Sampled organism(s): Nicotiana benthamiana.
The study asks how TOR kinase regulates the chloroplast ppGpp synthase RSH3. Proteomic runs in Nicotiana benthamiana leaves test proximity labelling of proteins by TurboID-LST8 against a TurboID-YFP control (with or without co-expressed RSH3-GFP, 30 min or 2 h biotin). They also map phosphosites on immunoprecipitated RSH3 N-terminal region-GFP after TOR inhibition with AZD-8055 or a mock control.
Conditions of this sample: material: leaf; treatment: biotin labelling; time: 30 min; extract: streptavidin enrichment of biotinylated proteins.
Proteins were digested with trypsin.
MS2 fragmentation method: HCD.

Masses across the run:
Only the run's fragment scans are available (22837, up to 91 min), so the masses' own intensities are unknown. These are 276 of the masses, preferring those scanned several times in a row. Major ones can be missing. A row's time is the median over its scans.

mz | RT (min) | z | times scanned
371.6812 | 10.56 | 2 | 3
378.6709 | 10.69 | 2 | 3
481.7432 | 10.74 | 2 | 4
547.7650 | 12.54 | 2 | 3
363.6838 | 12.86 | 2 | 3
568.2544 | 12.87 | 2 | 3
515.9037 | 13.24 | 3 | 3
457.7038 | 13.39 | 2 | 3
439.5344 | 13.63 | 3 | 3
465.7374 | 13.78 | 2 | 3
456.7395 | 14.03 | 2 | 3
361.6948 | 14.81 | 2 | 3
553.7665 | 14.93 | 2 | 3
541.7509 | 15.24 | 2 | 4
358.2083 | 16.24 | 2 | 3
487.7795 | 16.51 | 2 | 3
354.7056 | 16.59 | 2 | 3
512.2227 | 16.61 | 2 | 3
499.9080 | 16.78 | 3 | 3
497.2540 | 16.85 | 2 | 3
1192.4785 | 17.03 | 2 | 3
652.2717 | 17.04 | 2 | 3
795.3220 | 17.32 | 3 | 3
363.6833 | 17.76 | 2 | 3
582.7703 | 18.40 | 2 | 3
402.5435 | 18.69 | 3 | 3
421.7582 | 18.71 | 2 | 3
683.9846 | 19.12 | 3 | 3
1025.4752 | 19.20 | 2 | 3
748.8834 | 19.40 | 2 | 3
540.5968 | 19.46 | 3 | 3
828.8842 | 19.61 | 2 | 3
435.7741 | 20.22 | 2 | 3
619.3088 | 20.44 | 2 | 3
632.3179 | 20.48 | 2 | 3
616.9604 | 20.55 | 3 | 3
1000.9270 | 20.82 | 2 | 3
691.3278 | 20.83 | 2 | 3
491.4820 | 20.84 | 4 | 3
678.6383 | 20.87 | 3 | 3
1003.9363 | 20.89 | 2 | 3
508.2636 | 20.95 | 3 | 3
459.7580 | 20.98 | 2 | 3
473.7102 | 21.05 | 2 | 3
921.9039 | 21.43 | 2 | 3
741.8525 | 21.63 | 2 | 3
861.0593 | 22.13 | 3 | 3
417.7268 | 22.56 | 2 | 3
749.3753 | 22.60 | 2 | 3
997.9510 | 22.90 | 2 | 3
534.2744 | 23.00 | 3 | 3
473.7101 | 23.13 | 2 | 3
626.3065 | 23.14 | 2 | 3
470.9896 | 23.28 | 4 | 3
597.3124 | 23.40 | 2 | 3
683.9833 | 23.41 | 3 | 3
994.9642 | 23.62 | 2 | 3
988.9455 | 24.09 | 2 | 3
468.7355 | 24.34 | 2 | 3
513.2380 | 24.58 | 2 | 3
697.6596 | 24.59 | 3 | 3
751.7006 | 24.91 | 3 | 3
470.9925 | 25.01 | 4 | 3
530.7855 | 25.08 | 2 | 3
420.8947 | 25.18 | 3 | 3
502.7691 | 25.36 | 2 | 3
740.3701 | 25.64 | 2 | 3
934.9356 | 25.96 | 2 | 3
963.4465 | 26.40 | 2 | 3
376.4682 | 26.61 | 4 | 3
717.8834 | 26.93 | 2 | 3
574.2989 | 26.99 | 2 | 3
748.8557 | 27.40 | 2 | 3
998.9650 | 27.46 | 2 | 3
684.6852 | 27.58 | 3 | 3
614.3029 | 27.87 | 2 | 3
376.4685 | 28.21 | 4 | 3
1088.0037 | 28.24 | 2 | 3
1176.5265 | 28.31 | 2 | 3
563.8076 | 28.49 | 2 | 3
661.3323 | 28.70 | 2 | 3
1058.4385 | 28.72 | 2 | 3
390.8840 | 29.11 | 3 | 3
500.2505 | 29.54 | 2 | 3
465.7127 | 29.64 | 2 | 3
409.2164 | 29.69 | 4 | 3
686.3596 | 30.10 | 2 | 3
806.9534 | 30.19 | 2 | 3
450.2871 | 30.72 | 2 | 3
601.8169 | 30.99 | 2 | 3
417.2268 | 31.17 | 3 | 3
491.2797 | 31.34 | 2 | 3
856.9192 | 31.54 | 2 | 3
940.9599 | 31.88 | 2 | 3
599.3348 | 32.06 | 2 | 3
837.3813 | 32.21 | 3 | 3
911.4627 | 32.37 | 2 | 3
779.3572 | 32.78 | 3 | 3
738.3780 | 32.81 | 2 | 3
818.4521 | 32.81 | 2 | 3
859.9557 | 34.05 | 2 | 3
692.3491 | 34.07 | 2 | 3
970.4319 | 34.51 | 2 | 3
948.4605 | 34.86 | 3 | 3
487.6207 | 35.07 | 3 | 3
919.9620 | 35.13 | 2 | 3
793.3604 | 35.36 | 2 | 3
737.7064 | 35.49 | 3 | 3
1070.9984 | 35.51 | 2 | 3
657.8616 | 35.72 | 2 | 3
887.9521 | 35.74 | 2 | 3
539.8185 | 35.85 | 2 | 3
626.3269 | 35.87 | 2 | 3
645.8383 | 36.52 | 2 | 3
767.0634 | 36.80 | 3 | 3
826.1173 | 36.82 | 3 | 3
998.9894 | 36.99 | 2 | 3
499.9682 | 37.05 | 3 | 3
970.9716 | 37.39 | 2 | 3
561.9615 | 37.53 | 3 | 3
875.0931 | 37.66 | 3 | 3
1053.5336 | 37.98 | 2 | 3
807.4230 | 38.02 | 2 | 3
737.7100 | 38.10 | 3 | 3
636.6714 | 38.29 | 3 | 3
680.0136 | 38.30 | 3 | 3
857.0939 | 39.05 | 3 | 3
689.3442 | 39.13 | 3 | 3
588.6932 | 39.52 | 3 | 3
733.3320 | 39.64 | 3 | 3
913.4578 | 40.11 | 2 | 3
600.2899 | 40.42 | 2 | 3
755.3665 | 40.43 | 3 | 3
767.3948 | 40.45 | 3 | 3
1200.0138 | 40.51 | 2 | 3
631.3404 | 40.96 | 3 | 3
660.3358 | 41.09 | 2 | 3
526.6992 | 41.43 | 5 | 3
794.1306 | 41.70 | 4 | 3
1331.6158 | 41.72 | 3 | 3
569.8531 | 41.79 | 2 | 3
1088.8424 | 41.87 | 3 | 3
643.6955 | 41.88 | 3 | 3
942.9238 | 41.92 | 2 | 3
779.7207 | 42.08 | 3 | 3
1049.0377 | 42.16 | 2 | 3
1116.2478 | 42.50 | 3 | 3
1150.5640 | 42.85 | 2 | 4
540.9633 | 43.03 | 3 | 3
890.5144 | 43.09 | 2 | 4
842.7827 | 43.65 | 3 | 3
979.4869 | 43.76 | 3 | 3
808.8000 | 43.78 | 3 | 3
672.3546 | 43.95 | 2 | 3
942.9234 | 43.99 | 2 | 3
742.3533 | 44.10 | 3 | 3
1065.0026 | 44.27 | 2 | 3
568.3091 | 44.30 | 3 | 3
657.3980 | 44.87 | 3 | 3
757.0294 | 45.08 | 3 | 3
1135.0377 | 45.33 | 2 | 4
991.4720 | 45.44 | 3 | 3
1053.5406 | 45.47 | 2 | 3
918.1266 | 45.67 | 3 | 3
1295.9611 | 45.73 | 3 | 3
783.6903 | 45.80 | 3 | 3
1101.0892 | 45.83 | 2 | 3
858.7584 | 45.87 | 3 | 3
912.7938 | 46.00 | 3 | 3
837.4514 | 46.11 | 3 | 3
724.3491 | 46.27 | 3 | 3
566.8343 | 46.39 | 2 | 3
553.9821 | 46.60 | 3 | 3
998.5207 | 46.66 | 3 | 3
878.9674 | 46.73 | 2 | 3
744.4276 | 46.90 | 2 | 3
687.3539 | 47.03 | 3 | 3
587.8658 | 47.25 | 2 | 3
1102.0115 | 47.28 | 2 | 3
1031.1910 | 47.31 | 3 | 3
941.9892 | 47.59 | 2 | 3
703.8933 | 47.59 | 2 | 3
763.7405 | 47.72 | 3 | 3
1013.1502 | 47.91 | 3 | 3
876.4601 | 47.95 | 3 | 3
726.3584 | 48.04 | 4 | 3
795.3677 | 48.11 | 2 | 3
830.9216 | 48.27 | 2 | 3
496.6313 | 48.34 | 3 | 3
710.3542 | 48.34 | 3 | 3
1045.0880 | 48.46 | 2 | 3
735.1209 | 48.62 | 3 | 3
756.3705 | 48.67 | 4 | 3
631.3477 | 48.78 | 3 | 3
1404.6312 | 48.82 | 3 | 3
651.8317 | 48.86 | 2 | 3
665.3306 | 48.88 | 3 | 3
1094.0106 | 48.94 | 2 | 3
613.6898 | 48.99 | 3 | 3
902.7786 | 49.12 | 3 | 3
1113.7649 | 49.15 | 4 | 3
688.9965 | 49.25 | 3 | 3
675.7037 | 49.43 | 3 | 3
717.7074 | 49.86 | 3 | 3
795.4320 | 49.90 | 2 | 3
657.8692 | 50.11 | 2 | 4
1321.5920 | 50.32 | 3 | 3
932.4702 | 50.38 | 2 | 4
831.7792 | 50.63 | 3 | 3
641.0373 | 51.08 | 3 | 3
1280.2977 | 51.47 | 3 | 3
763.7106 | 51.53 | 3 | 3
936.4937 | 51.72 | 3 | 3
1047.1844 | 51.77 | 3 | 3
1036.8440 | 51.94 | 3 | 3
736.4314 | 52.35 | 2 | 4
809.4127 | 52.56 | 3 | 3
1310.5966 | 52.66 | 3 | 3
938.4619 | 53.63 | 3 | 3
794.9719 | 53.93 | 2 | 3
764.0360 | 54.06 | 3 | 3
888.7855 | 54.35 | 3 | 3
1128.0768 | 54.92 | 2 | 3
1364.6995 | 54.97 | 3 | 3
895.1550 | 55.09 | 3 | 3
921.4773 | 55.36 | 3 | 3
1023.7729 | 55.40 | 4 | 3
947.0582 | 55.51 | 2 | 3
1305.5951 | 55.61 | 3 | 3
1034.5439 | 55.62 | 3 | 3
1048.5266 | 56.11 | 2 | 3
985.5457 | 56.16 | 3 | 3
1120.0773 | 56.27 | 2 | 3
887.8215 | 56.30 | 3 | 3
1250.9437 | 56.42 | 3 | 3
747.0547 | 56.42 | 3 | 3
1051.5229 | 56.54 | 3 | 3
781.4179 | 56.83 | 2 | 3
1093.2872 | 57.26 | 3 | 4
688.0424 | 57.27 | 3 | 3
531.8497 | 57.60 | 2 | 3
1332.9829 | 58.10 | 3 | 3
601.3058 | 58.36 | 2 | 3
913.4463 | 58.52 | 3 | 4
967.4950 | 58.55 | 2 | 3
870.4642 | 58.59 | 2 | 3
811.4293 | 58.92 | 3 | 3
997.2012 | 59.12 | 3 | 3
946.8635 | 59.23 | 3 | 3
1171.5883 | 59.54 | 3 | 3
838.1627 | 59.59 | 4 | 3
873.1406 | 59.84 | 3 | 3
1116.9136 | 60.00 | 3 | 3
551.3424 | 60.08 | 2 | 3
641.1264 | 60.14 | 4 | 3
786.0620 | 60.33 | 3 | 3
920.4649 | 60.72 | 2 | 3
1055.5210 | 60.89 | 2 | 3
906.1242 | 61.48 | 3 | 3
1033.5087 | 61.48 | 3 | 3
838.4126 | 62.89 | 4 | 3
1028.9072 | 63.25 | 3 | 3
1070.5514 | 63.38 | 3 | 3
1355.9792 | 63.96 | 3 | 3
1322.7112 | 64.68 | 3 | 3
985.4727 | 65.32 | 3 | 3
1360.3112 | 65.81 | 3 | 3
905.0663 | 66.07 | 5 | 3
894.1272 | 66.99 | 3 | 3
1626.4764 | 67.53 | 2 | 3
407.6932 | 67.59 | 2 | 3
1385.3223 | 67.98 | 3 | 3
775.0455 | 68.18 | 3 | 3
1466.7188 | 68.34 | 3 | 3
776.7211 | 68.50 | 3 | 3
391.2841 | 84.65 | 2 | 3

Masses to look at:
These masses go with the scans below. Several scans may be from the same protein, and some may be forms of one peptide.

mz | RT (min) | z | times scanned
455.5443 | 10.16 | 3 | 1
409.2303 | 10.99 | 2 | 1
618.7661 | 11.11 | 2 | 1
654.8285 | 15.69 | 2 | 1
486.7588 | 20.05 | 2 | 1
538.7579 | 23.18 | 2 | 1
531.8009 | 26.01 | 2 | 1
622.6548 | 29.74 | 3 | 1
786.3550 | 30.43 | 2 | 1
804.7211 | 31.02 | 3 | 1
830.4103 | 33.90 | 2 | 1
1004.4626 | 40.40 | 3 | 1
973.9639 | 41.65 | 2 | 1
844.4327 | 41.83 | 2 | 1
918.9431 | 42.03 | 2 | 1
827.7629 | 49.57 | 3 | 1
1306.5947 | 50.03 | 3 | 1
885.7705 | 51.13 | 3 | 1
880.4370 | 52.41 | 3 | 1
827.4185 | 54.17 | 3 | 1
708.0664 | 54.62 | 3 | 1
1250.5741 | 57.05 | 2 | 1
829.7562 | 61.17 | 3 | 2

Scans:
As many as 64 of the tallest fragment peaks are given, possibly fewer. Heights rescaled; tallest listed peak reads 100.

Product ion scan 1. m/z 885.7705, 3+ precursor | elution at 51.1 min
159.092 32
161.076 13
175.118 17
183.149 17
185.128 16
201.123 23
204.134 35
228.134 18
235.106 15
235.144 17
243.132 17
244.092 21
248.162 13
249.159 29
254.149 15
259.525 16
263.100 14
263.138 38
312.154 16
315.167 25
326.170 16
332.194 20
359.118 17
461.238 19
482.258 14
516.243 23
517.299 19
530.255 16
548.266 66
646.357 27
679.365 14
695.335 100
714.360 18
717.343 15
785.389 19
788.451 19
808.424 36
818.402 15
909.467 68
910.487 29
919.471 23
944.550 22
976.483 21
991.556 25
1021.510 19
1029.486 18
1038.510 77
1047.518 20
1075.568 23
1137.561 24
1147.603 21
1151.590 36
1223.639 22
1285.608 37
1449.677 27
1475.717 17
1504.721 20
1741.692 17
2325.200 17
Match: VYVGNLAW[Oxidation]GVDQDALETLFSEQGK
Confidence in the match: medium
Source protein: 29 kDa ribonucleoprotein A, chloroplastic (Q08935, Nicotiana sylvestris), if the peptide is right
Fragment ions: [(159.092, "immonium W"), (185.128, "internal LA"), (204.134, "y2"), (228.134, "internal NL"), (235.106, "internal FS"), (235.144, "a2"), (243.132, "internal LE"), (244.092, "internal DQ"), (263.138, "b2"), (315.167, "y3-17"), (332.194, "y3"), (359.118, "internal DQD"), (461.238, "y4"), (516.243, "b5-17"), (530.255, "y5-18"), (548.266, "y5"), (646.357, "b6"), (695.335, "y6"), (808.424, "y7"), (909.467, "y8"), (919.471, "b8"), (976.483, "b9"), (1038.510, "y9"), (1075.568, "b10"), (1151.590, "y10"), (1504.721, "b14")]

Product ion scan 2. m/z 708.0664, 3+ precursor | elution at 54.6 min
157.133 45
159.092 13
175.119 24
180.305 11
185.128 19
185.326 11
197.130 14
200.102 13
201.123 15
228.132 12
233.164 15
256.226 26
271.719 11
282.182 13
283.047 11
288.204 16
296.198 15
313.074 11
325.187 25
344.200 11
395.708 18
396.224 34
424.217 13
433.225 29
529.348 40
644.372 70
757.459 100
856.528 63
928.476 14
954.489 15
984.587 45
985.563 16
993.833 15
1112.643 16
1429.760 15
Match: AIPVQAIESTGAQVLDQILR
Confidence in the match: high
Source protein: Uncharacterized protein LOC104216095 (LOC104216095, A0A1U7VHI0, Nicotiana sylvestris)
Fragment ions: [(157.133, "a2"), (175.119, "y1"), (185.128, "b2"), (197.130, "internal PV"), (200.102, "internal QA"), (282.182, "b3"), (288.204, "y2"), (325.187, "internal PVQ"), (396.224, "internal PVQA"), (529.348, "y4"), (644.372, "y5"), (757.459, "y6"), (856.528, "y7"), (984.587, "y8"), (1112.643, "y10"), (1429.760, "y13")]

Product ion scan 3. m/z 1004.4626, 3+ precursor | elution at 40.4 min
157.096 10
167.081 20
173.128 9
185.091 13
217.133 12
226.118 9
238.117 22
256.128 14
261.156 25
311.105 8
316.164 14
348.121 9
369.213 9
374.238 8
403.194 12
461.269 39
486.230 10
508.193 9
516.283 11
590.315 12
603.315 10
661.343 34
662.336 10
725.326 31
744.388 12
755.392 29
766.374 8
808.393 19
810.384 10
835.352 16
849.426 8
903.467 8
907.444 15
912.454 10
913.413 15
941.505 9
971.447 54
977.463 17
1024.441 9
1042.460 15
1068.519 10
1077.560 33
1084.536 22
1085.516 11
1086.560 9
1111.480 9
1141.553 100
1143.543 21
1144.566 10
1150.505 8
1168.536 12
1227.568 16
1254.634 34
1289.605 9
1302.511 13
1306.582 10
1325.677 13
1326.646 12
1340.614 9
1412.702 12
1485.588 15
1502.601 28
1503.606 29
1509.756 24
Match: LSPFASYM[Oxidation]ESGDSNPSALGLYM[Oxidation]AESLNK
Confidence in the match: high
Source protein: 12-oxophytodienoate reductase (LOC104220906, A0A1U7VUX5, Nicotiana sylvestris)
Fragment ions: [(157.096, "internal SP-28"), (167.081, "internal SP-18"), (173.128, "a2"), (185.091, "internal SP"), (238.117, "internal PSA-18"), (256.128, "internal PSA"), (261.156, "y2"), (311.105, "internal YM[Oxidation]"), (316.164, "internal PFA"), (348.121, "internal M[Oxidation]AE"), (369.213, "internal PSAL"), (374.238, "y3"), (461.269, "y4"), (486.230, "y8^2"), (516.283, "b5"), (590.315, "y5"), (603.315, "b6"), (661.343, "y6"), (744.388, "y7-64"), (755.392, "y14^2"), (766.374, "b7"), (808.393, "y7"), (913.413, "b8"), (971.447, "y8"), (1024.441, "b9-18"), (1042.460, "b9"), (1077.560, "y10-64"), (1084.536, "y9"), (1111.480, "b10-18"), (1141.553, "y10"), (1254.634, "y11"), (1325.677, "y12"), (1412.702, "y13"), (1485.588, "b14-17"), (1502.601, "b14"), (1503.606, "b14+i"), (1509.756, "y14")]

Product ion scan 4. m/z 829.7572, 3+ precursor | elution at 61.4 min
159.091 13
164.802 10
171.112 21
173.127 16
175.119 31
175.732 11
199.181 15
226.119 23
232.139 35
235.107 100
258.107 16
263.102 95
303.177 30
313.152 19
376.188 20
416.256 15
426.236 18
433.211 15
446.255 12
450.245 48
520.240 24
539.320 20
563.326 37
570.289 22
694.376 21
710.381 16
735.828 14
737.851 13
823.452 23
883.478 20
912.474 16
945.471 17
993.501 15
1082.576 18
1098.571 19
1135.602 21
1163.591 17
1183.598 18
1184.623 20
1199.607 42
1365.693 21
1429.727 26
Match: DFIGSPTNLIMVTSTSLM[Oxidation]LFAGR
Confidence in the match: fairly high
Source protein: Photosystem I reaction center subunit psaK, chloroplastic (LOC104235699, A0A1U7XDS8, Nicotiana sylvestris)
Fragment ions: [(171.112, "internal IG"), (175.119, "y1"), (232.139, "y2"), (235.107, "a2"), (263.102, "b2"), (303.177, "y3"), (313.152, "internal PTN"), (376.188, "b3"), (426.236, "internal PTNL"), (433.211, "b4"), (450.245, "y4"), (520.240, "b5"), (539.320, "internal PTNLI"), (563.326, "y5"), (823.452, "y7"), (945.471, "b9"), (993.501, "y9-18"), (1098.571, "y10"), (1199.607, "y11"), (1429.727, "y13")]

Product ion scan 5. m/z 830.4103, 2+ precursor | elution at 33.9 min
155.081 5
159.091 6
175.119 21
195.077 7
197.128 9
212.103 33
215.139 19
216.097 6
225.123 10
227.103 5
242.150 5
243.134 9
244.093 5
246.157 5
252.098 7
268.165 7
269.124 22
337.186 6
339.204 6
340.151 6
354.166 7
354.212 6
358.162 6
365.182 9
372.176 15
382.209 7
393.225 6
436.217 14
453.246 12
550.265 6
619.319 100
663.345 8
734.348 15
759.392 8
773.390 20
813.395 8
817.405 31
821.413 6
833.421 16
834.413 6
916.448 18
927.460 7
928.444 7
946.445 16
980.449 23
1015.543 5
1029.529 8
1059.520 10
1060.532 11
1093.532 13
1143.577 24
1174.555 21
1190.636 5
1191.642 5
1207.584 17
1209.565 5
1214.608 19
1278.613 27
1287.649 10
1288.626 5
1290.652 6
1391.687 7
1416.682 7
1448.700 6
Match: NPGLANLM[Oxidation]VDPEFAR
Confidence in the match: high
Source protein: a variant or close relative of 6-phosphogluconate dehydrogenase, decarboxylating (LOC104223882, A0A1U7W529, Nicotiana sylvestris)
Fragment ions: [(155.081, "internal PG"), (175.119, "y1"), (195.077, "b2-17"), (212.103, "b2"), (227.103, "internal PE"), (242.150, "internal GLA"), (246.157, "y2"), (252.098, "b3-17"), (268.165, "internal PGL"), (269.124, "b3"), (339.204, "internal PGLA"), (354.212, "a4"), (365.182, "b4-17"), (382.209, "b4"), (393.225, "y3"), (436.217, "b5-17"), (453.246, "b5"), (550.265, "b6-17"), (619.319, "y5"), (663.345, "b7-17"), (734.348, "y6"), (773.390, "y14^2"), (821.413, "precursor-18^2"), (833.421, "y7"), (916.448, "y8-64"), (980.449, "y8"), (1029.529, "y9-64"), (1093.532, "y9"), (1143.577, "y10-64"), (1207.584, "y10"), (1214.608, "y11-64"), (1278.613, "y11"), (1391.687, "y12"), (1448.700, "y13")]

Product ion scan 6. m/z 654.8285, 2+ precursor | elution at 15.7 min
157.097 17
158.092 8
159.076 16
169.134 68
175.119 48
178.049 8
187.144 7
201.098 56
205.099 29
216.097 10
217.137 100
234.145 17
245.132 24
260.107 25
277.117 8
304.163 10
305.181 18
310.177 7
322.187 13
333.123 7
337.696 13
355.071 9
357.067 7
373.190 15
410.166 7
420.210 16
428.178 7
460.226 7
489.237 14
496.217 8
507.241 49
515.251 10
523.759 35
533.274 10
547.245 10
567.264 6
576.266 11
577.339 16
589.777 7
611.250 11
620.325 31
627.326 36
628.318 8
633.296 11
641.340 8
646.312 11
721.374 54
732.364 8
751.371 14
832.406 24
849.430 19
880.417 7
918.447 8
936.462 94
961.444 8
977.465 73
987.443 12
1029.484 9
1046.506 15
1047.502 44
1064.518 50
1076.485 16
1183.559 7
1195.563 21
Match: IMQSQTLSDASK
Confidence in the match: high
Source protein: Endoplasmin homolog (LOC104238753, A0A1U7XKW4, Nicotiana sylvestris)
Fragment ions: [(159.076, "internal AS"), (216.097, "internal QS"), (217.137, "a2"), (234.145, "y2"), (245.132, "b2"), (260.107, "internal MQ"), (305.181, "y3"), (373.190, "b3"), (420.210, "y4"), (460.226, "b4"), (507.241, "y5"), (523.759, "y10-18^2"), (589.777, "y11-17^2"), (620.325, "y6"), (646.312, "precursor-17^2"), (721.374, "y7"), (832.406, "y8-17"), (849.430, "y8"), (918.447, "y9-18"), (936.462, "y9"), (987.443, "b9-17"), (1046.506, "y10-18"), (1047.502, "y10-17"), (1064.518, "y10"), (1195.563, "y11")]

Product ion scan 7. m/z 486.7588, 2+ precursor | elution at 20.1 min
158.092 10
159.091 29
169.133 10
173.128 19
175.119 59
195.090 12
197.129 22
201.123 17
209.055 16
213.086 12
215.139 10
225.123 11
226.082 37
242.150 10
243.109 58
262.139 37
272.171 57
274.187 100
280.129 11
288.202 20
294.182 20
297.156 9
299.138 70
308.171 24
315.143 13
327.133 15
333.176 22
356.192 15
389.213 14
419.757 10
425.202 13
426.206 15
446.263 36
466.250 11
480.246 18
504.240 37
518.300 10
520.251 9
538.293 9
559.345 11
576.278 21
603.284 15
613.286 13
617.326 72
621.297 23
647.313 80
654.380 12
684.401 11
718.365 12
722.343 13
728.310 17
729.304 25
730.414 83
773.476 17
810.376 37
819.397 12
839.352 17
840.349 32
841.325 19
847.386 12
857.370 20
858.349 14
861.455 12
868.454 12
Match: NQLIDDVR
Confidence in the match: high
Source protein: 6-phosphogluconate dehydrogenase, decarboxylating (LOC104223882, A0A1U7W529, Nicotiana sylvestris)
Fragment ions: [(158.092, "y1-17"), (175.119, "y1"), (226.082, "b2-17"), (243.109, "b2"), (274.187, "y2"), (356.192, "b3"), (389.213, "y3"), (504.240, "y4"), (617.326, "y5"), (730.414, "y6")]
Probable second peptide in the scan: YYAGWADK, charge 2, m/z 487.22; its peaks: y2 262.139, b2 327.133, y3 333.176, y5 576.278, y6 647.313, y7 810.376

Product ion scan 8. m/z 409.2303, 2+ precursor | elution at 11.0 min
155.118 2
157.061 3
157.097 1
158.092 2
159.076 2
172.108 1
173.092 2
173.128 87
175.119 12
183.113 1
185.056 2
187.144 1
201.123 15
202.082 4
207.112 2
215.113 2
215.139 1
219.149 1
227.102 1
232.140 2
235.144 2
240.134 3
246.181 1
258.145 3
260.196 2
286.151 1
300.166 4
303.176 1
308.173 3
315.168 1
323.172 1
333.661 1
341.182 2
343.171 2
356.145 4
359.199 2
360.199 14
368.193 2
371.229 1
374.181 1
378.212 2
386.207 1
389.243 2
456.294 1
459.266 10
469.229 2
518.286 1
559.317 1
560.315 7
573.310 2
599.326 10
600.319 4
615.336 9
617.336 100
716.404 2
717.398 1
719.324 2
Match: TVGTVGAGR
Confidence in the match: high
Source protein: Formate dehydrogenase, mitochondrial (LOC104237658, A0A1U7XGZ3, Nicotiana sylvestris)
Fragment ions: [(157.097, "internal VG"), (158.092, "y1-17"), (159.076, "internal GT"), (173.128, "a2"), (175.119, "y1"), (183.113, "b2-18"), (201.123, "b2"), (215.113, "y2-17"), (232.140, "y2"), (240.134, "b3-18"), (258.145, "b3"), (286.151, "y3-17"), (300.166, "y7-18^2"), (303.176, "y3"), (315.168, "internal GTVG"), (341.182, "b4-18"), (343.171, "y4-17"), (360.199, "y4"), (459.266, "y5"), (560.315, "y6"), (599.326, "y7-18"), (617.336, "y7"), (716.404, "y8")]

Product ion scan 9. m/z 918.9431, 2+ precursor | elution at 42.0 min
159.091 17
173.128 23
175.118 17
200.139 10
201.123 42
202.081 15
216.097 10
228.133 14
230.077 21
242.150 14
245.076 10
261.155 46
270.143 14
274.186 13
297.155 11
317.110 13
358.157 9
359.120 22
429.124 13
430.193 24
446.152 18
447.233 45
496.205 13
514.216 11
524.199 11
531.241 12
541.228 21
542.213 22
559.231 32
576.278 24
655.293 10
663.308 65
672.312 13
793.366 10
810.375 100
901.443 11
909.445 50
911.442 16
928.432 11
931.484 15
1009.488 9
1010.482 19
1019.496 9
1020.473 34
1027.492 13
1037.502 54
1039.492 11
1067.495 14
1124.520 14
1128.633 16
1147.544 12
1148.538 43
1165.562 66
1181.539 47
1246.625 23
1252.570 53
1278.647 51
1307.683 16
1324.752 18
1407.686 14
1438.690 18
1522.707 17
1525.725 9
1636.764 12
Match: LSNDELQQVFSEWNK
Confidence in the match: fairly high
Source protein: a variant or close relative of 6-phosphogluconate dehydrogenase, decarboxylating (LOC104223882, A0A1U7W529, Nicotiana sylvestris)
Fragment ions: [(159.091, "immonium W"), (173.128, "a2"), (200.139, "internal QV-28"), (201.123, "b2"), (202.081, "internal SN"), (228.133, "internal QV"), (230.077, "internal ND"), (242.150, "internal LQ"), (245.076, "internal DE"), (261.155, "y2"), (297.155, "b3-18"), (317.110, "internal SND"), (358.157, "internal DEL"), (359.120, "internal NDE"), (430.193, "b4"), (446.152, "internal SNDE"), (447.233, "y3"), (531.241, "a5"), (541.228, "b5-18"), (542.213, "b5-17"), (559.231, "b5"), (576.278, "y4"), (655.293, "b6-17"), (663.308, "y5"), (672.312, "b6"), (810.375, "y6"), (909.445, "y7"), (928.432, "b8"), (1009.488, "b9-18"), (1010.482, "b9-17"), (1019.496, "y8-18"), (1020.473, "y8-17"), (1027.492, "b9"), (1037.502, "y8"), (1147.544, "y9-18"), (1148.538, "y9-17"), (1165.562, "y9"), (1278.647, "y10"), (1407.686, "y11"), (1522.707, "y12"), (1636.764, "y13")]

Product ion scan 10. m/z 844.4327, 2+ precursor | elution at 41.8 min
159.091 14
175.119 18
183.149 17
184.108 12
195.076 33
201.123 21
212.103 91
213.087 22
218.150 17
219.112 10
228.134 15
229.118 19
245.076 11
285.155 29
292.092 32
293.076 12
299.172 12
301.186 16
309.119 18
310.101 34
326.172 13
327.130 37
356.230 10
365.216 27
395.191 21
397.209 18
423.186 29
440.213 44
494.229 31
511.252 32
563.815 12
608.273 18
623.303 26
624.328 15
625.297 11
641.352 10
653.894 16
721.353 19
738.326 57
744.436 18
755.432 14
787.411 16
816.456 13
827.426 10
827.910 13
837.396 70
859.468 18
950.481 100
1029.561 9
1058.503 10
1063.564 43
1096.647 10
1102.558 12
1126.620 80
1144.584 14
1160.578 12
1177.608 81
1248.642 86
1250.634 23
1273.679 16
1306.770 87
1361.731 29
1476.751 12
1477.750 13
Match: NPDLANLLVDEEFAK
Confidence in the match: high
Source protein: 6-phosphogluconate dehydrogenase, decarboxylating (LOC104223882, A0A1U7W529, Nicotiana sylvestris)
Fragment ions: [(184.108, "a2"), (195.076, "b2-17"), (201.123, "y2-17"), (212.103, "b2"), (213.087, "internal PD"), (218.150, "y2"), (219.112, "internal FA"), (228.134, "internal NL"), (229.118, "internal DL"), (245.076, "internal DE"), (299.172, "internal LAN"), (309.119, "b3-18"), (310.101, "b3-17"), (326.172, "internal PDL"), (327.130, "b3"), (365.216, "y3"), (397.209, "internal PDLA"), (423.186, "b4-17"), (440.213, "b4"), (494.229, "b5-17"), (511.252, "b5"), (608.273, "b6-17"), (623.303, "y5"), (625.297, "b6"), (721.353, "b7-17"), (738.326, "y6"), (787.411, "y14^2"), (837.396, "y7"), (950.481, "y8"), (1063.564, "y9"), (1160.578, "y10-17"), (1177.608, "y10"), (1248.642, "y11"), (1361.731, "y12"), (1476.751, "y13"), (1477.750, "y13+i")]

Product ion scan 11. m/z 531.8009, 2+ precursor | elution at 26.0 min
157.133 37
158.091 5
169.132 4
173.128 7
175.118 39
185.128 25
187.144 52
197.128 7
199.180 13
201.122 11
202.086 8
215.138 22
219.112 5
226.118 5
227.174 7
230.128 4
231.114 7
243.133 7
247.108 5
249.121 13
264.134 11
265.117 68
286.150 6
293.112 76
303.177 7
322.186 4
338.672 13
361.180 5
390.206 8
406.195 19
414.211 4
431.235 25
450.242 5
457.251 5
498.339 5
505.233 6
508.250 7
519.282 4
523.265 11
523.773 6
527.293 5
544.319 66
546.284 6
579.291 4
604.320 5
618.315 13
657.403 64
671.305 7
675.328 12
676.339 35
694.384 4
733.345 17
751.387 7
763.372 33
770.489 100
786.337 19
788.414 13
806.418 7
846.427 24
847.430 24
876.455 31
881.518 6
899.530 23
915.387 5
Match: YELLLQQR
Confidence in the match: high
Source protein: isopentenyl-diphosphate Delta-isomerase (LOC107821727, A0A1S4CQW2, Nicotiana tabacum)
Fragment ions: [(158.091, "y1-17"), (175.118, "y1"), (199.180, "internal LL-28"), (215.138, "internal EL-28"), (227.174, "internal LL"), (243.133, "internal EL"), (265.117, "a2"), (286.150, "y2-17"), (293.112, "b2"), (303.177, "y2"), (406.195, "b3"), (414.211, "y3-17"), (431.235, "y3"), (519.282, "b4"), (527.293, "y4-17"), (544.319, "y4"), (657.403, "y5"), (770.489, "y6"), (881.518, "y7-18"), (899.530, "y7")]

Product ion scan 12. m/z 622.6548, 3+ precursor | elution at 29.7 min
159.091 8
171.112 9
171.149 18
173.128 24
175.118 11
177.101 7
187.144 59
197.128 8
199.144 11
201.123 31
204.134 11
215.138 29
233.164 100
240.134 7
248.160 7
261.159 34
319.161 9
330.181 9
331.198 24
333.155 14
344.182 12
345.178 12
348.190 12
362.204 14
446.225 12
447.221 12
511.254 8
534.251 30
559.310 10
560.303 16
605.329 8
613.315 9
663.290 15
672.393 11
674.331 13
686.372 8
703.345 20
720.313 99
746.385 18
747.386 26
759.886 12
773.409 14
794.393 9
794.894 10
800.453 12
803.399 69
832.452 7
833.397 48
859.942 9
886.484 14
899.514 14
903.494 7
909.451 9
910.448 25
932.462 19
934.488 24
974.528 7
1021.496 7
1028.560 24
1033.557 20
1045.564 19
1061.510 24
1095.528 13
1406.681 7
Match: FLSLTDKEVLGEGDNTK
Confidence in the match: high
Source protein: a variant or close relative of Endoplasmin homolog (LOC104238753, A0A1U7XKW4, Nicotiana sylvestris)
Fragment ions: [(171.112, "internal LG"), (173.128, "internal LS-28"), (187.144, "internal LT-28"), (197.128, "internal LT-18"), (201.123, "internal LS"), (215.138, "internal LT"), (233.164, "a2"), (248.160, "y2"), (261.159, "b2"), (330.181, "b3-18"), (345.178, "y3-17"), (348.190, "b3"), (362.204, "y3"), (534.251, "y5"), (663.290, "y6"), (703.345, "y13^2"), (720.313, "y7"), (759.886, "y14^2"), (794.393, "y15-18^2"), (794.894, "y15-17^2"), (803.399, "y15^2"), (833.397, "y8"), (859.942, "y16^2"), (932.462, "y9"), (934.488, "b8"), (1033.557, "b9"), (1061.510, "y10")]
Probable second peptide in the scan: FGQYWIQDGK, charge 2, m/z 621.30; its peaks: y2 204.134, y3 319.161, b3 333.155, y4 447.221, y5 560.303, y6 746.385, y7 909.451

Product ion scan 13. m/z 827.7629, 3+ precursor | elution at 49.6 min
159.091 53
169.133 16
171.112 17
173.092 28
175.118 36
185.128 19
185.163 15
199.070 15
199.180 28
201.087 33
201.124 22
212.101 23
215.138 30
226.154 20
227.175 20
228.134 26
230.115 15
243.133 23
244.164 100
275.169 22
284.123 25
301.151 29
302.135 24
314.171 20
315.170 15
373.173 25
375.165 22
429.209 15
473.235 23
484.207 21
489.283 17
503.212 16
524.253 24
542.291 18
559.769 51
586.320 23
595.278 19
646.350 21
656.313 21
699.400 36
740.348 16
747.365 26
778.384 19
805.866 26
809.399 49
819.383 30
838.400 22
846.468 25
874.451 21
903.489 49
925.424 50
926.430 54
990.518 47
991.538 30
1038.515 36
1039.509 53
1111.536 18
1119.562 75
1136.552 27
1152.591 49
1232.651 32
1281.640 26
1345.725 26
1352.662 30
Match: QTAQLMYQTALLESGFLLNDPK
Confidence in the match: high
Source protein: Endoplasmin homolog (LOC104238753, A0A1U7XKW4, Nicotiana sylvestris)
Fragment ions: [(212.101, "b2-18"), (226.154, "y2-18"), (230.115, "b2"), (244.164, "y2"), (284.123, "b3-17"), (301.151, "b3"), (429.209, "b4"), (473.235, "y4"), (542.291, "b5"), (586.320, "y5"), (656.313, "b6-17"), (699.400, "y6"), (819.383, "b7-17"), (846.468, "y7"), (903.489, "y8"), (990.518, "y9"), (1119.562, "y10"), (1136.552, "b10"), (1232.651, "y11"), (1345.725, "y12")]
Probable second peptide in the scan: DSVAEIISSFEAEAGK, charge 2, m/z 826.90; its peaks: y3 275.169, b3 302.135, b4 373.173, y9 925.424

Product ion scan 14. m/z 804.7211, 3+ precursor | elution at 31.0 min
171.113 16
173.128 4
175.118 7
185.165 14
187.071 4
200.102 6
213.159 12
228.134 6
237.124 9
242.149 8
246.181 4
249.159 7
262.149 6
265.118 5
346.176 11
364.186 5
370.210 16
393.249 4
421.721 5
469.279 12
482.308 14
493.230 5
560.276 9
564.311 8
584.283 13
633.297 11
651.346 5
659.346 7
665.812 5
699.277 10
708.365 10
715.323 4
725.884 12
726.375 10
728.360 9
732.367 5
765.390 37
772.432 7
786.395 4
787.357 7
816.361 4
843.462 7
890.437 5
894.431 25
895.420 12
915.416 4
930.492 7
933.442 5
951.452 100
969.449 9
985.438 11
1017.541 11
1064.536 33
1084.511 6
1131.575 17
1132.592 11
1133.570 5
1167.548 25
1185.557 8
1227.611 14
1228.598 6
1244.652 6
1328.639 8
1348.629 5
Match: VAAQVDSGPC[Carbamidomethyl]VTYIGEGGSGNFVK
Confidence in the match: high
Source protein: 6-phosphogluconate dehydrogenase, decarboxylating (LOC104223882, A0A1U7W529, Nicotiana sylvestris)
Fragment ions: [(171.113, "b2"), (187.071, "internal GE"), (200.102, "internal AQ"), (228.134, "internal QV"), (237.124, "internal TY-28"), (242.149, "b3"), (246.181, "y2"), (265.118, "internal TY"), (346.176, "y7-17^2"), (364.186, "internal VTY"), (370.210, "b4"), (393.249, "y3"), (469.279, "b5"), (564.311, "y5"), (651.346, "y6"), (708.365, "y7"), (728.360, "b8"), (765.390, "y8"), (894.431, "y9"), (933.442, "y10-18"), (951.452, "y10"), (985.438, "b10"), (1064.536, "y11"), (1084.511, "b11"), (1167.548, "b12-18"), (1185.557, "b12"), (1227.611, "y12"), (1328.639, "y13"), (1348.629, "b13")]

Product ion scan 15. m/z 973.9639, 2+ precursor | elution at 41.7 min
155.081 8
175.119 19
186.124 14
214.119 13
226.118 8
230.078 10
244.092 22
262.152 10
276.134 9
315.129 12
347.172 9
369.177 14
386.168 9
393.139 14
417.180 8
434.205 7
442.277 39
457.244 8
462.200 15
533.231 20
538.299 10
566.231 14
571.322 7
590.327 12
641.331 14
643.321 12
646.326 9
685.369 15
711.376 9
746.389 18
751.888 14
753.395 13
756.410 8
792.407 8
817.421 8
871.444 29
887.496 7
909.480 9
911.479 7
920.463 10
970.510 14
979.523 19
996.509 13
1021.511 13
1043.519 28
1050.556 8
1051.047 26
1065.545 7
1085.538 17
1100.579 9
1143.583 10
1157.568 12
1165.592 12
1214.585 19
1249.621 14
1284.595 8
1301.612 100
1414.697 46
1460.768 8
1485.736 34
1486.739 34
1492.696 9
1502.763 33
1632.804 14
Match: ADGAFAISEDVWNEPLGR
Confidence in the match: high
Source protein: Endoplasmin homolog (LOC104238753, A0A1U7XKW4, Nicotiana sylvestris)
Fragment ions: [(175.119, "y1"), (244.092, "b3"), (276.134, "internal GAF"), (315.129, "b4"), (347.172, "internal GAFA"), (434.205, "a5"), (442.277, "y4"), (462.200, "b5"), (533.231, "b6"), (571.322, "y5"), (646.326, "b7"), (685.369, "y6"), (871.444, "y7"), (970.510, "y8"), (1085.538, "y9"), (1214.585, "y10"), (1284.595, "y11-17"), (1301.612, "y11"), (1414.697, "y12"), (1485.736, "y13"), (1486.739, "y13+i"), (1632.804, "y14")]

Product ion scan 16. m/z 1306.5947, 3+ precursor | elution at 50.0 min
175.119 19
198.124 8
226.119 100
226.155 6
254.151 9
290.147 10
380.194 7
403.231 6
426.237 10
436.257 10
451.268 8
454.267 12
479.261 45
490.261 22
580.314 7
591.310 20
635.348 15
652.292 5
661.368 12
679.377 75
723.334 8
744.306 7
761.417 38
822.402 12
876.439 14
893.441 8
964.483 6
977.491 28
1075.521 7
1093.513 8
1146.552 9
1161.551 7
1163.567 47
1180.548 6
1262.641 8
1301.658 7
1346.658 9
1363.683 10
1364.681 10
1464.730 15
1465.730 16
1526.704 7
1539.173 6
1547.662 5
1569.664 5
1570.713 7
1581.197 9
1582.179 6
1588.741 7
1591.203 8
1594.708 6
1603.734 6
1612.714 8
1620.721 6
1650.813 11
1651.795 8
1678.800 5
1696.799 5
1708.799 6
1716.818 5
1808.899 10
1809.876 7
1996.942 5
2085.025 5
Match: no confident match

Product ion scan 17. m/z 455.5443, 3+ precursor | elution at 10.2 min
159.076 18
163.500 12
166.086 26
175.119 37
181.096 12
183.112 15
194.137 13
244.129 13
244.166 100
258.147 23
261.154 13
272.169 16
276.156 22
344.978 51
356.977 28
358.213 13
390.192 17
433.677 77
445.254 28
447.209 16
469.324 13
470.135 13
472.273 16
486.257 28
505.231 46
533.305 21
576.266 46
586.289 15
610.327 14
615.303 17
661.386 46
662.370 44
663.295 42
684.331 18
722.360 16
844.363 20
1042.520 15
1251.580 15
Match: KDIEESSADNEK
Confidence in the match: high
Source protein: Endoplasmin homolog (LOC104238753, A0A1U7XKW4, Nicotiana sylvestris)
Fragment ions: [(244.129, "b2"), (258.147, "y2-18"), (276.156, "y2"), (390.192, "y3"), (486.257, "b4"), (505.231, "y4"), (576.266, "y5"), (615.303, "b5"), (663.295, "y6"), (684.331, "b6-18")]

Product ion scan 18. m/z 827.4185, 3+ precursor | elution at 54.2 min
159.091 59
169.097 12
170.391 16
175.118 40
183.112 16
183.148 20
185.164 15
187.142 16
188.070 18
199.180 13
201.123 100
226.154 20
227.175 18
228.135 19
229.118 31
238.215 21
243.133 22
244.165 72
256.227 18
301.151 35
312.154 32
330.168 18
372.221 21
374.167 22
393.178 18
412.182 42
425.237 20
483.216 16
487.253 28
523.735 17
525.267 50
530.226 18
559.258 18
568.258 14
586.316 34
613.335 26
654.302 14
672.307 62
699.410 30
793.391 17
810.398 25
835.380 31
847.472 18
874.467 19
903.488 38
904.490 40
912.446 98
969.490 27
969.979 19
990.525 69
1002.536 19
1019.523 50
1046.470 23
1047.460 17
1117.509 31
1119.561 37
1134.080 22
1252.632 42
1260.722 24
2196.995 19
Compared with scan 13, this peptide measures about 1.03 Da lighter. Recurring here: that scan's y2, y5, y6, y8, y9 and y10.
Match: [Gln->pyro-Glu]-QTAQLM[Oxidation]YQTALLESGFLLNDPK
Confidence in the match: fairly high
Source protein: Endoplasmin homolog (LOC104238753, A0A1U7XKW4, Nicotiana sylvestris)
Fragment ions: [(226.154, "y2-18"), (244.165, "y2"), (301.151, "internal TAQ"), (312.154, "internal LES-18"), (330.168, "internal LES"), (393.178, "internal YQT"), (412.182, "b4"), (487.253, "y9-17^2"), (525.267, "b5"), (586.316, "y5"), (654.302, "b6-18"), (672.307, "b6"), (699.410, "y6"), (835.380, "b7"), (903.488, "y8"), (904.490, "y8+i"), (969.490, "y17-18^2"), (969.979, "y17-17^2"), (990.525, "y9"), (1046.470, "b9-18"), (1047.460, "b9-17"), (1117.509, "b10-18"), (1119.561, "y10")]

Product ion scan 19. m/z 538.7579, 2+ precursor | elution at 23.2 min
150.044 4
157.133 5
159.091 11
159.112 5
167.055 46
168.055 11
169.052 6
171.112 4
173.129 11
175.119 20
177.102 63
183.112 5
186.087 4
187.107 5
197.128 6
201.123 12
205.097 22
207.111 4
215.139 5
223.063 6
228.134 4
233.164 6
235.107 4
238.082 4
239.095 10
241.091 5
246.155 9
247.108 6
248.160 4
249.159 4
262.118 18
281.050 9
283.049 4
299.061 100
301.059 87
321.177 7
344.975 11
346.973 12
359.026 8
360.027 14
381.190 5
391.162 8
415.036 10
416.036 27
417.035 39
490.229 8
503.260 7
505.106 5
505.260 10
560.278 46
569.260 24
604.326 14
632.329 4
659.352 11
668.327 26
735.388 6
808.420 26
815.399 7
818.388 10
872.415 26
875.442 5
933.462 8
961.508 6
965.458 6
Match: GFGFVTM[Oxidation]SSK
Confidence in the match: high
Source protein: 29 kDa ribonucleoprotein A, chloroplastic (Q08935, Nicotiana sylvestris)
Fragment ions: [(177.102, "a2"), (205.097, "b2"), (262.118, "b3"), (321.177, "y3"), (505.260, "y5-64"), (569.260, "y5"), (604.326, "y6-64"), (668.327, "y6"), (808.420, "y8-64"), (815.399, "y7"), (872.415, "y8")]

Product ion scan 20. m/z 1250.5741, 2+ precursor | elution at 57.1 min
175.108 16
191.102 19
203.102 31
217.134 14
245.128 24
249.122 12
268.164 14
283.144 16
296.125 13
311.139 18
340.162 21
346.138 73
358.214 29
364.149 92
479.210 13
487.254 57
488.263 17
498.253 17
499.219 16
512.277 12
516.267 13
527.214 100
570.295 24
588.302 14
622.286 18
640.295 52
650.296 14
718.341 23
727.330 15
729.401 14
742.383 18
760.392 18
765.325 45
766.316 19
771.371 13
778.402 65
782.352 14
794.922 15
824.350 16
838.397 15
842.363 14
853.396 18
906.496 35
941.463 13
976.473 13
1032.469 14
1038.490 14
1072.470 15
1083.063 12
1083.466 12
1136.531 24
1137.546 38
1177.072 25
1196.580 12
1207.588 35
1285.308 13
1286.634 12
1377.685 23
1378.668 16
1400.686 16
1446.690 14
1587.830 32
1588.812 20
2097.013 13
Match: DTFYISDPVVGYSDYPFLETTA
Confidence in the match: fairly high
Source protein: 12-oxophytodienoate reductase (LOC104220906, A0A1U7VUX5, Nicotiana sylvestris)
Fragment ions: [(191.102, "y2"), (346.138, "b3-18"), (358.214, "internal PFL"), (364.149, "b3"), (479.210, "internal YISD"), (487.254, "internal PFLE"), (499.219, "a4"), (516.267, "y5-18"), (527.214, "b4"), (588.302, "internal PFLET"), (622.286, "b5-18"), (640.295, "b5"), (727.330, "b6"), (760.392, "y7-18"), (778.402, "y7"), (824.350, "b7-18"), (842.363, "b7"), (941.463, "y8"), (1038.490, "b9"), (1137.546, "b10")]

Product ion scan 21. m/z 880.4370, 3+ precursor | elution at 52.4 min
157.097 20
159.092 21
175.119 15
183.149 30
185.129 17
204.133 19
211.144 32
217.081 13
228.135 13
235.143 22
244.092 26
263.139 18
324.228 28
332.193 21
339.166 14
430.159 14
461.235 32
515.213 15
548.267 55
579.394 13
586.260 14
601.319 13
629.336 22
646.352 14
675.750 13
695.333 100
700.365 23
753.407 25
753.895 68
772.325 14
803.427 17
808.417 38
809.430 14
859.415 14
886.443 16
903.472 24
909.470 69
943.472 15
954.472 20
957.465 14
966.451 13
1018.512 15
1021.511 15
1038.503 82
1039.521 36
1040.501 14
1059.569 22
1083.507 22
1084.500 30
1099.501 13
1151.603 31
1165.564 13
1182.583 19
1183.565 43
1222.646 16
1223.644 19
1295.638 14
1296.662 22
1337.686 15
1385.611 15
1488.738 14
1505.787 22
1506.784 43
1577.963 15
Match: VYVGNLAWGVDQDALETLFSEQGK
Confidence in the match: high
Source protein: 29 kDa ribonucleoprotein A, chloroplastic (Q08935, Nicotiana sylvestris)
Fragment ions: [(157.097, "internal VG"), (159.092, "immonium W"), (185.129, "internal LA"), (204.133, "y2"), (217.081, "internal SE"), (228.135, "internal NL"), (235.143, "a2"), (244.092, "internal DQ"), (263.139, "b2"), (332.193, "y3"), (339.166, "y6-18^2"), (430.159, "internal DQDA"), (461.235, "y4"), (548.267, "y5"), (629.336, "b6-17"), (646.352, "b6"), (695.333, "y6"), (700.365, "b7-17"), (808.417, "y7"), (886.443, "b8-17"), (903.472, "b8"), (909.470, "y8"), (943.472, "b9-17"), (1038.503, "y9"), (1059.569, "b10"), (1151.603, "y10"), (1222.646, "y11"), (1223.644, "y11+i"), (1488.738, "b14")]

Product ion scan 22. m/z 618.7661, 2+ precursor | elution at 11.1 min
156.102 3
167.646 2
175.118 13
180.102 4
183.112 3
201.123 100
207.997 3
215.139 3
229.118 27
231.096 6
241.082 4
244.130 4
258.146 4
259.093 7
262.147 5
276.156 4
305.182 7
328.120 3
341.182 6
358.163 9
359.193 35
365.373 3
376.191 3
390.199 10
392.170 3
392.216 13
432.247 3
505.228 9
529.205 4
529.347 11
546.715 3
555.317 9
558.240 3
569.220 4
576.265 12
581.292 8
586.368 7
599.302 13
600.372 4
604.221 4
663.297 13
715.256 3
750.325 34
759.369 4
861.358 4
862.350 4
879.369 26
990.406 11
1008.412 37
Against scan 17, this peptide measures about 128.09 Da lighter. Shared peaks include scan 17's y2, y3, y4, y5 and y6. Moved by the same mass: that scan's b4 to 358.163 (b3 here).
Match: DIEESSADNEK
Confidence in the match: high
Source protein: Endoplasmin homolog (LOC104238753, A0A1U7XKW4, Nicotiana sylvestris)
Fragment ions: [(201.123, "a2"), (229.118, "b2"), (231.096, "internal EE-28"), (241.082, "internal EE-18"), (258.146, "y2-18"), (259.093, "internal EE"), (276.156, "y2"), (358.163, "b3"), (390.199, "y3"), (505.228, "y4"), (576.265, "y5"), (663.297, "y6"), (750.325, "y7"), (861.358, "y8-18"), (862.350, "y8-17"), (879.369, "y8"), (990.406, "y9-18"), (1008.412, "y9")]

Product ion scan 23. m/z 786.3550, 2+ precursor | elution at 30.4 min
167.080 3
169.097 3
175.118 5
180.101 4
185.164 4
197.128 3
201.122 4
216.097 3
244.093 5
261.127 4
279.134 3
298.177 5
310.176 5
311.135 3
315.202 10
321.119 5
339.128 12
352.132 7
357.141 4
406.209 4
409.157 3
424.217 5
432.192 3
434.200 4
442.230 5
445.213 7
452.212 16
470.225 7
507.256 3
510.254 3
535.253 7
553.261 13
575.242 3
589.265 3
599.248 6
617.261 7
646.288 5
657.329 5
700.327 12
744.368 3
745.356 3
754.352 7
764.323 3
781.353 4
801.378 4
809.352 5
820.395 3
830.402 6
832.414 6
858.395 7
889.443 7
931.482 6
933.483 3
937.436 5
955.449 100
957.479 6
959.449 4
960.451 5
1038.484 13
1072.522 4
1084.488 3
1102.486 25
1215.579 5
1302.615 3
Match: N[Deamidated]GPSLM[Oxidation]PGGSFEAYK
Confidence in the match: high
Source protein: 6-phosphogluconate dehydrogenase, decarboxylating (LOC104223882, A0A1U7W529, Nicotiana sylvestris)
Fragment ions: [(201.122, "internal SL"), (261.127, "internal LM[Oxidation]"), (298.177, "internal PSL"), (310.176, "y2"), (339.128, "b4-18"), (357.141, "b4"), (442.230, "a5"), (445.213, "internal PSLM[Oxidation]"), (452.212, "b5-18"), (470.225, "b5"), (510.254, "y4"), (553.261, "b6-64"), (575.242, "internal PGGSFE"), (589.265, "a6"), (599.248, "b6-18"), (617.261, "b6"), (657.329, "y5"), (700.327, "y13^2"), (744.368, "y6"), (754.352, "precursor-64^2"), (801.378, "y7"), (858.395, "y8"), (937.436, "y9-18"), (955.449, "y9"), (1038.484, "y10-64"), (1084.488, "y10-18"), (1102.486, "y10"), (1215.579, "y11"), (1302.615, "y12")]

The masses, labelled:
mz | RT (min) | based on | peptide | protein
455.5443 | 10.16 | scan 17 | KDIEESSADNEK | Endoplasmin homolog (A0A1U7XKW4)
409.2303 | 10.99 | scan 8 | TVGTVGAGR | Formate dehydrogenase, mitochondrial (A0A1U7XGZ3)
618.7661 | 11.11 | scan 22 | DIEESSADNEK | Endoplasmin homolog (A0A1U7XKW4)
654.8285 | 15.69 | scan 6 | IMQSQTLSDASK | Endoplasmin homolog (A0A1U7XKW4)
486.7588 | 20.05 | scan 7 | NQLIDDVR | 6-phosphogluconate dehydrogenase, decarboxylating (A0A1U7W529)
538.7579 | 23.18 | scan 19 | GFGFVTM[Oxidation]SSK | 29 kDa ribonucleoprotein A, chloroplastic (Q08935)
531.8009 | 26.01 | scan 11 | YELLLQQR | isopentenyl-diphosphate Delta-isomerase (A0A1S4CQW2)
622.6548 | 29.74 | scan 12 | FLSLTDKEVLGEGDNTK | a variant or close relative of Endoplasmin homolog (A0A1U7XKW4)
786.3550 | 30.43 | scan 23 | N[Deamidated]GPSLM[Oxidation]PGGSFEAYK | 6-phosphogluconate dehydrogenase, decarboxylating (A0A1U7W529)
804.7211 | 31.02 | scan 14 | VAAQVDSGPC[Carbamidomethyl]VTYIGEGGSGNFVK | 6-phosphogluconate dehydrogenase, decarboxylating (A0A1U7W529)
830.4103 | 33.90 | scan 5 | NPGLANLM[Oxidation]VDPEFAR | a variant or close relative of 6-phosphogluconate dehydrogenase, decarboxylating (A0A1U7W529)
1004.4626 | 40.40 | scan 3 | LSPFASYM[Oxidation]ESGDSNPSALGLYM[Oxidation]AESLNK | 12-oxophytodienoate reductase (A0A1U7VUX5)
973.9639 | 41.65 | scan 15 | ADGAFAISEDVWNEPLGR | Endoplasmin homolog (A0A1U7XKW4)
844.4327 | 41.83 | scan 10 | NPDLANLLVDEEFAK | 6-phosphogluconate dehydrogenase, decarboxylating (A0A1U7W529)
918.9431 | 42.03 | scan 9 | LSNDELQQVFSEWNK | a variant or close relative of 6-phosphogluconate dehydrogenase, decarboxylating (A0A1U7W529)
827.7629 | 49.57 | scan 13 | QTAQLMYQTALLESGFLLNDPK | Endoplasmin homolog (A0A1U7XKW4)
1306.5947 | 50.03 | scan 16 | no label | -
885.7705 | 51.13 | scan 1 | VYVGNLAW[Oxidation]GVDQDALETLFSEQGK (uncertain) | 29 kDa ribonucleoprotein A, chloroplastic (Q08935), if the peptide is right
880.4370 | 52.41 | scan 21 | VYVGNLAWGVDQDALETLFSEQGK | 29 kDa ribonucleoprotein A, chloroplastic (Q08935)
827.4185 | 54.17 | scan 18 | [Gln->pyro-Glu]-QTAQLM[Oxidation]YQTALLESGFLLNDPK | Endoplasmin homolog (A0A1U7XKW4)
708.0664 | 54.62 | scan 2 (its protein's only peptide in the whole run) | AIPVQAIESTGAQVLDQILR | Uncharacterized protein LOC104216095 (A0A1U7VHI0) (rests on one peptide)
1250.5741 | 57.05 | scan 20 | DTFYISDPVVGYSDYPFLETTA | 12-oxophytodienoate reductase (A0A1U7VUX5)
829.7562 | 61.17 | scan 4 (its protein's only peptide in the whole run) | DFIGSPTNLIMVTSTSLM[Oxidation]LFAGR | Photosystem I reaction center subunit psaK, chloroplastic (A0A1U7XDS8) (rests on one peptide)

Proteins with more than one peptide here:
- Scans 3 and 20: 2 peptides of 12-oxophytodienoate reductase (LOC104220906, A0A1U7VUX5, Nicotiana sylvestris). These scans cover residues 241-268 and 356-377 of its 377 residues.
- Scans 5, 7, 9, 10, 14 and 23: 6 peptides of 6-phosphogluconate dehydrogenase, decarboxylating (LOC104223882, A0A1U7W529, Nicotiana sylvestris) or of its close relatives.
- Scans 6, 12, 13, 15, 17, 18 and 22: 6 peptides of Endoplasmin homolog (LOC104238753, A0A1U7XKW4, Nicotiana sylvestris) or of its close relatives.
- Scans 19 and 21: 2 peptides of 29 kDa ribonucleoprotein A, chloroplastic (Q08935, Nicotiana sylvestris). These scans cover residues 129-138 and 190-213 of its 273 residues. Scan 1 may belong here too.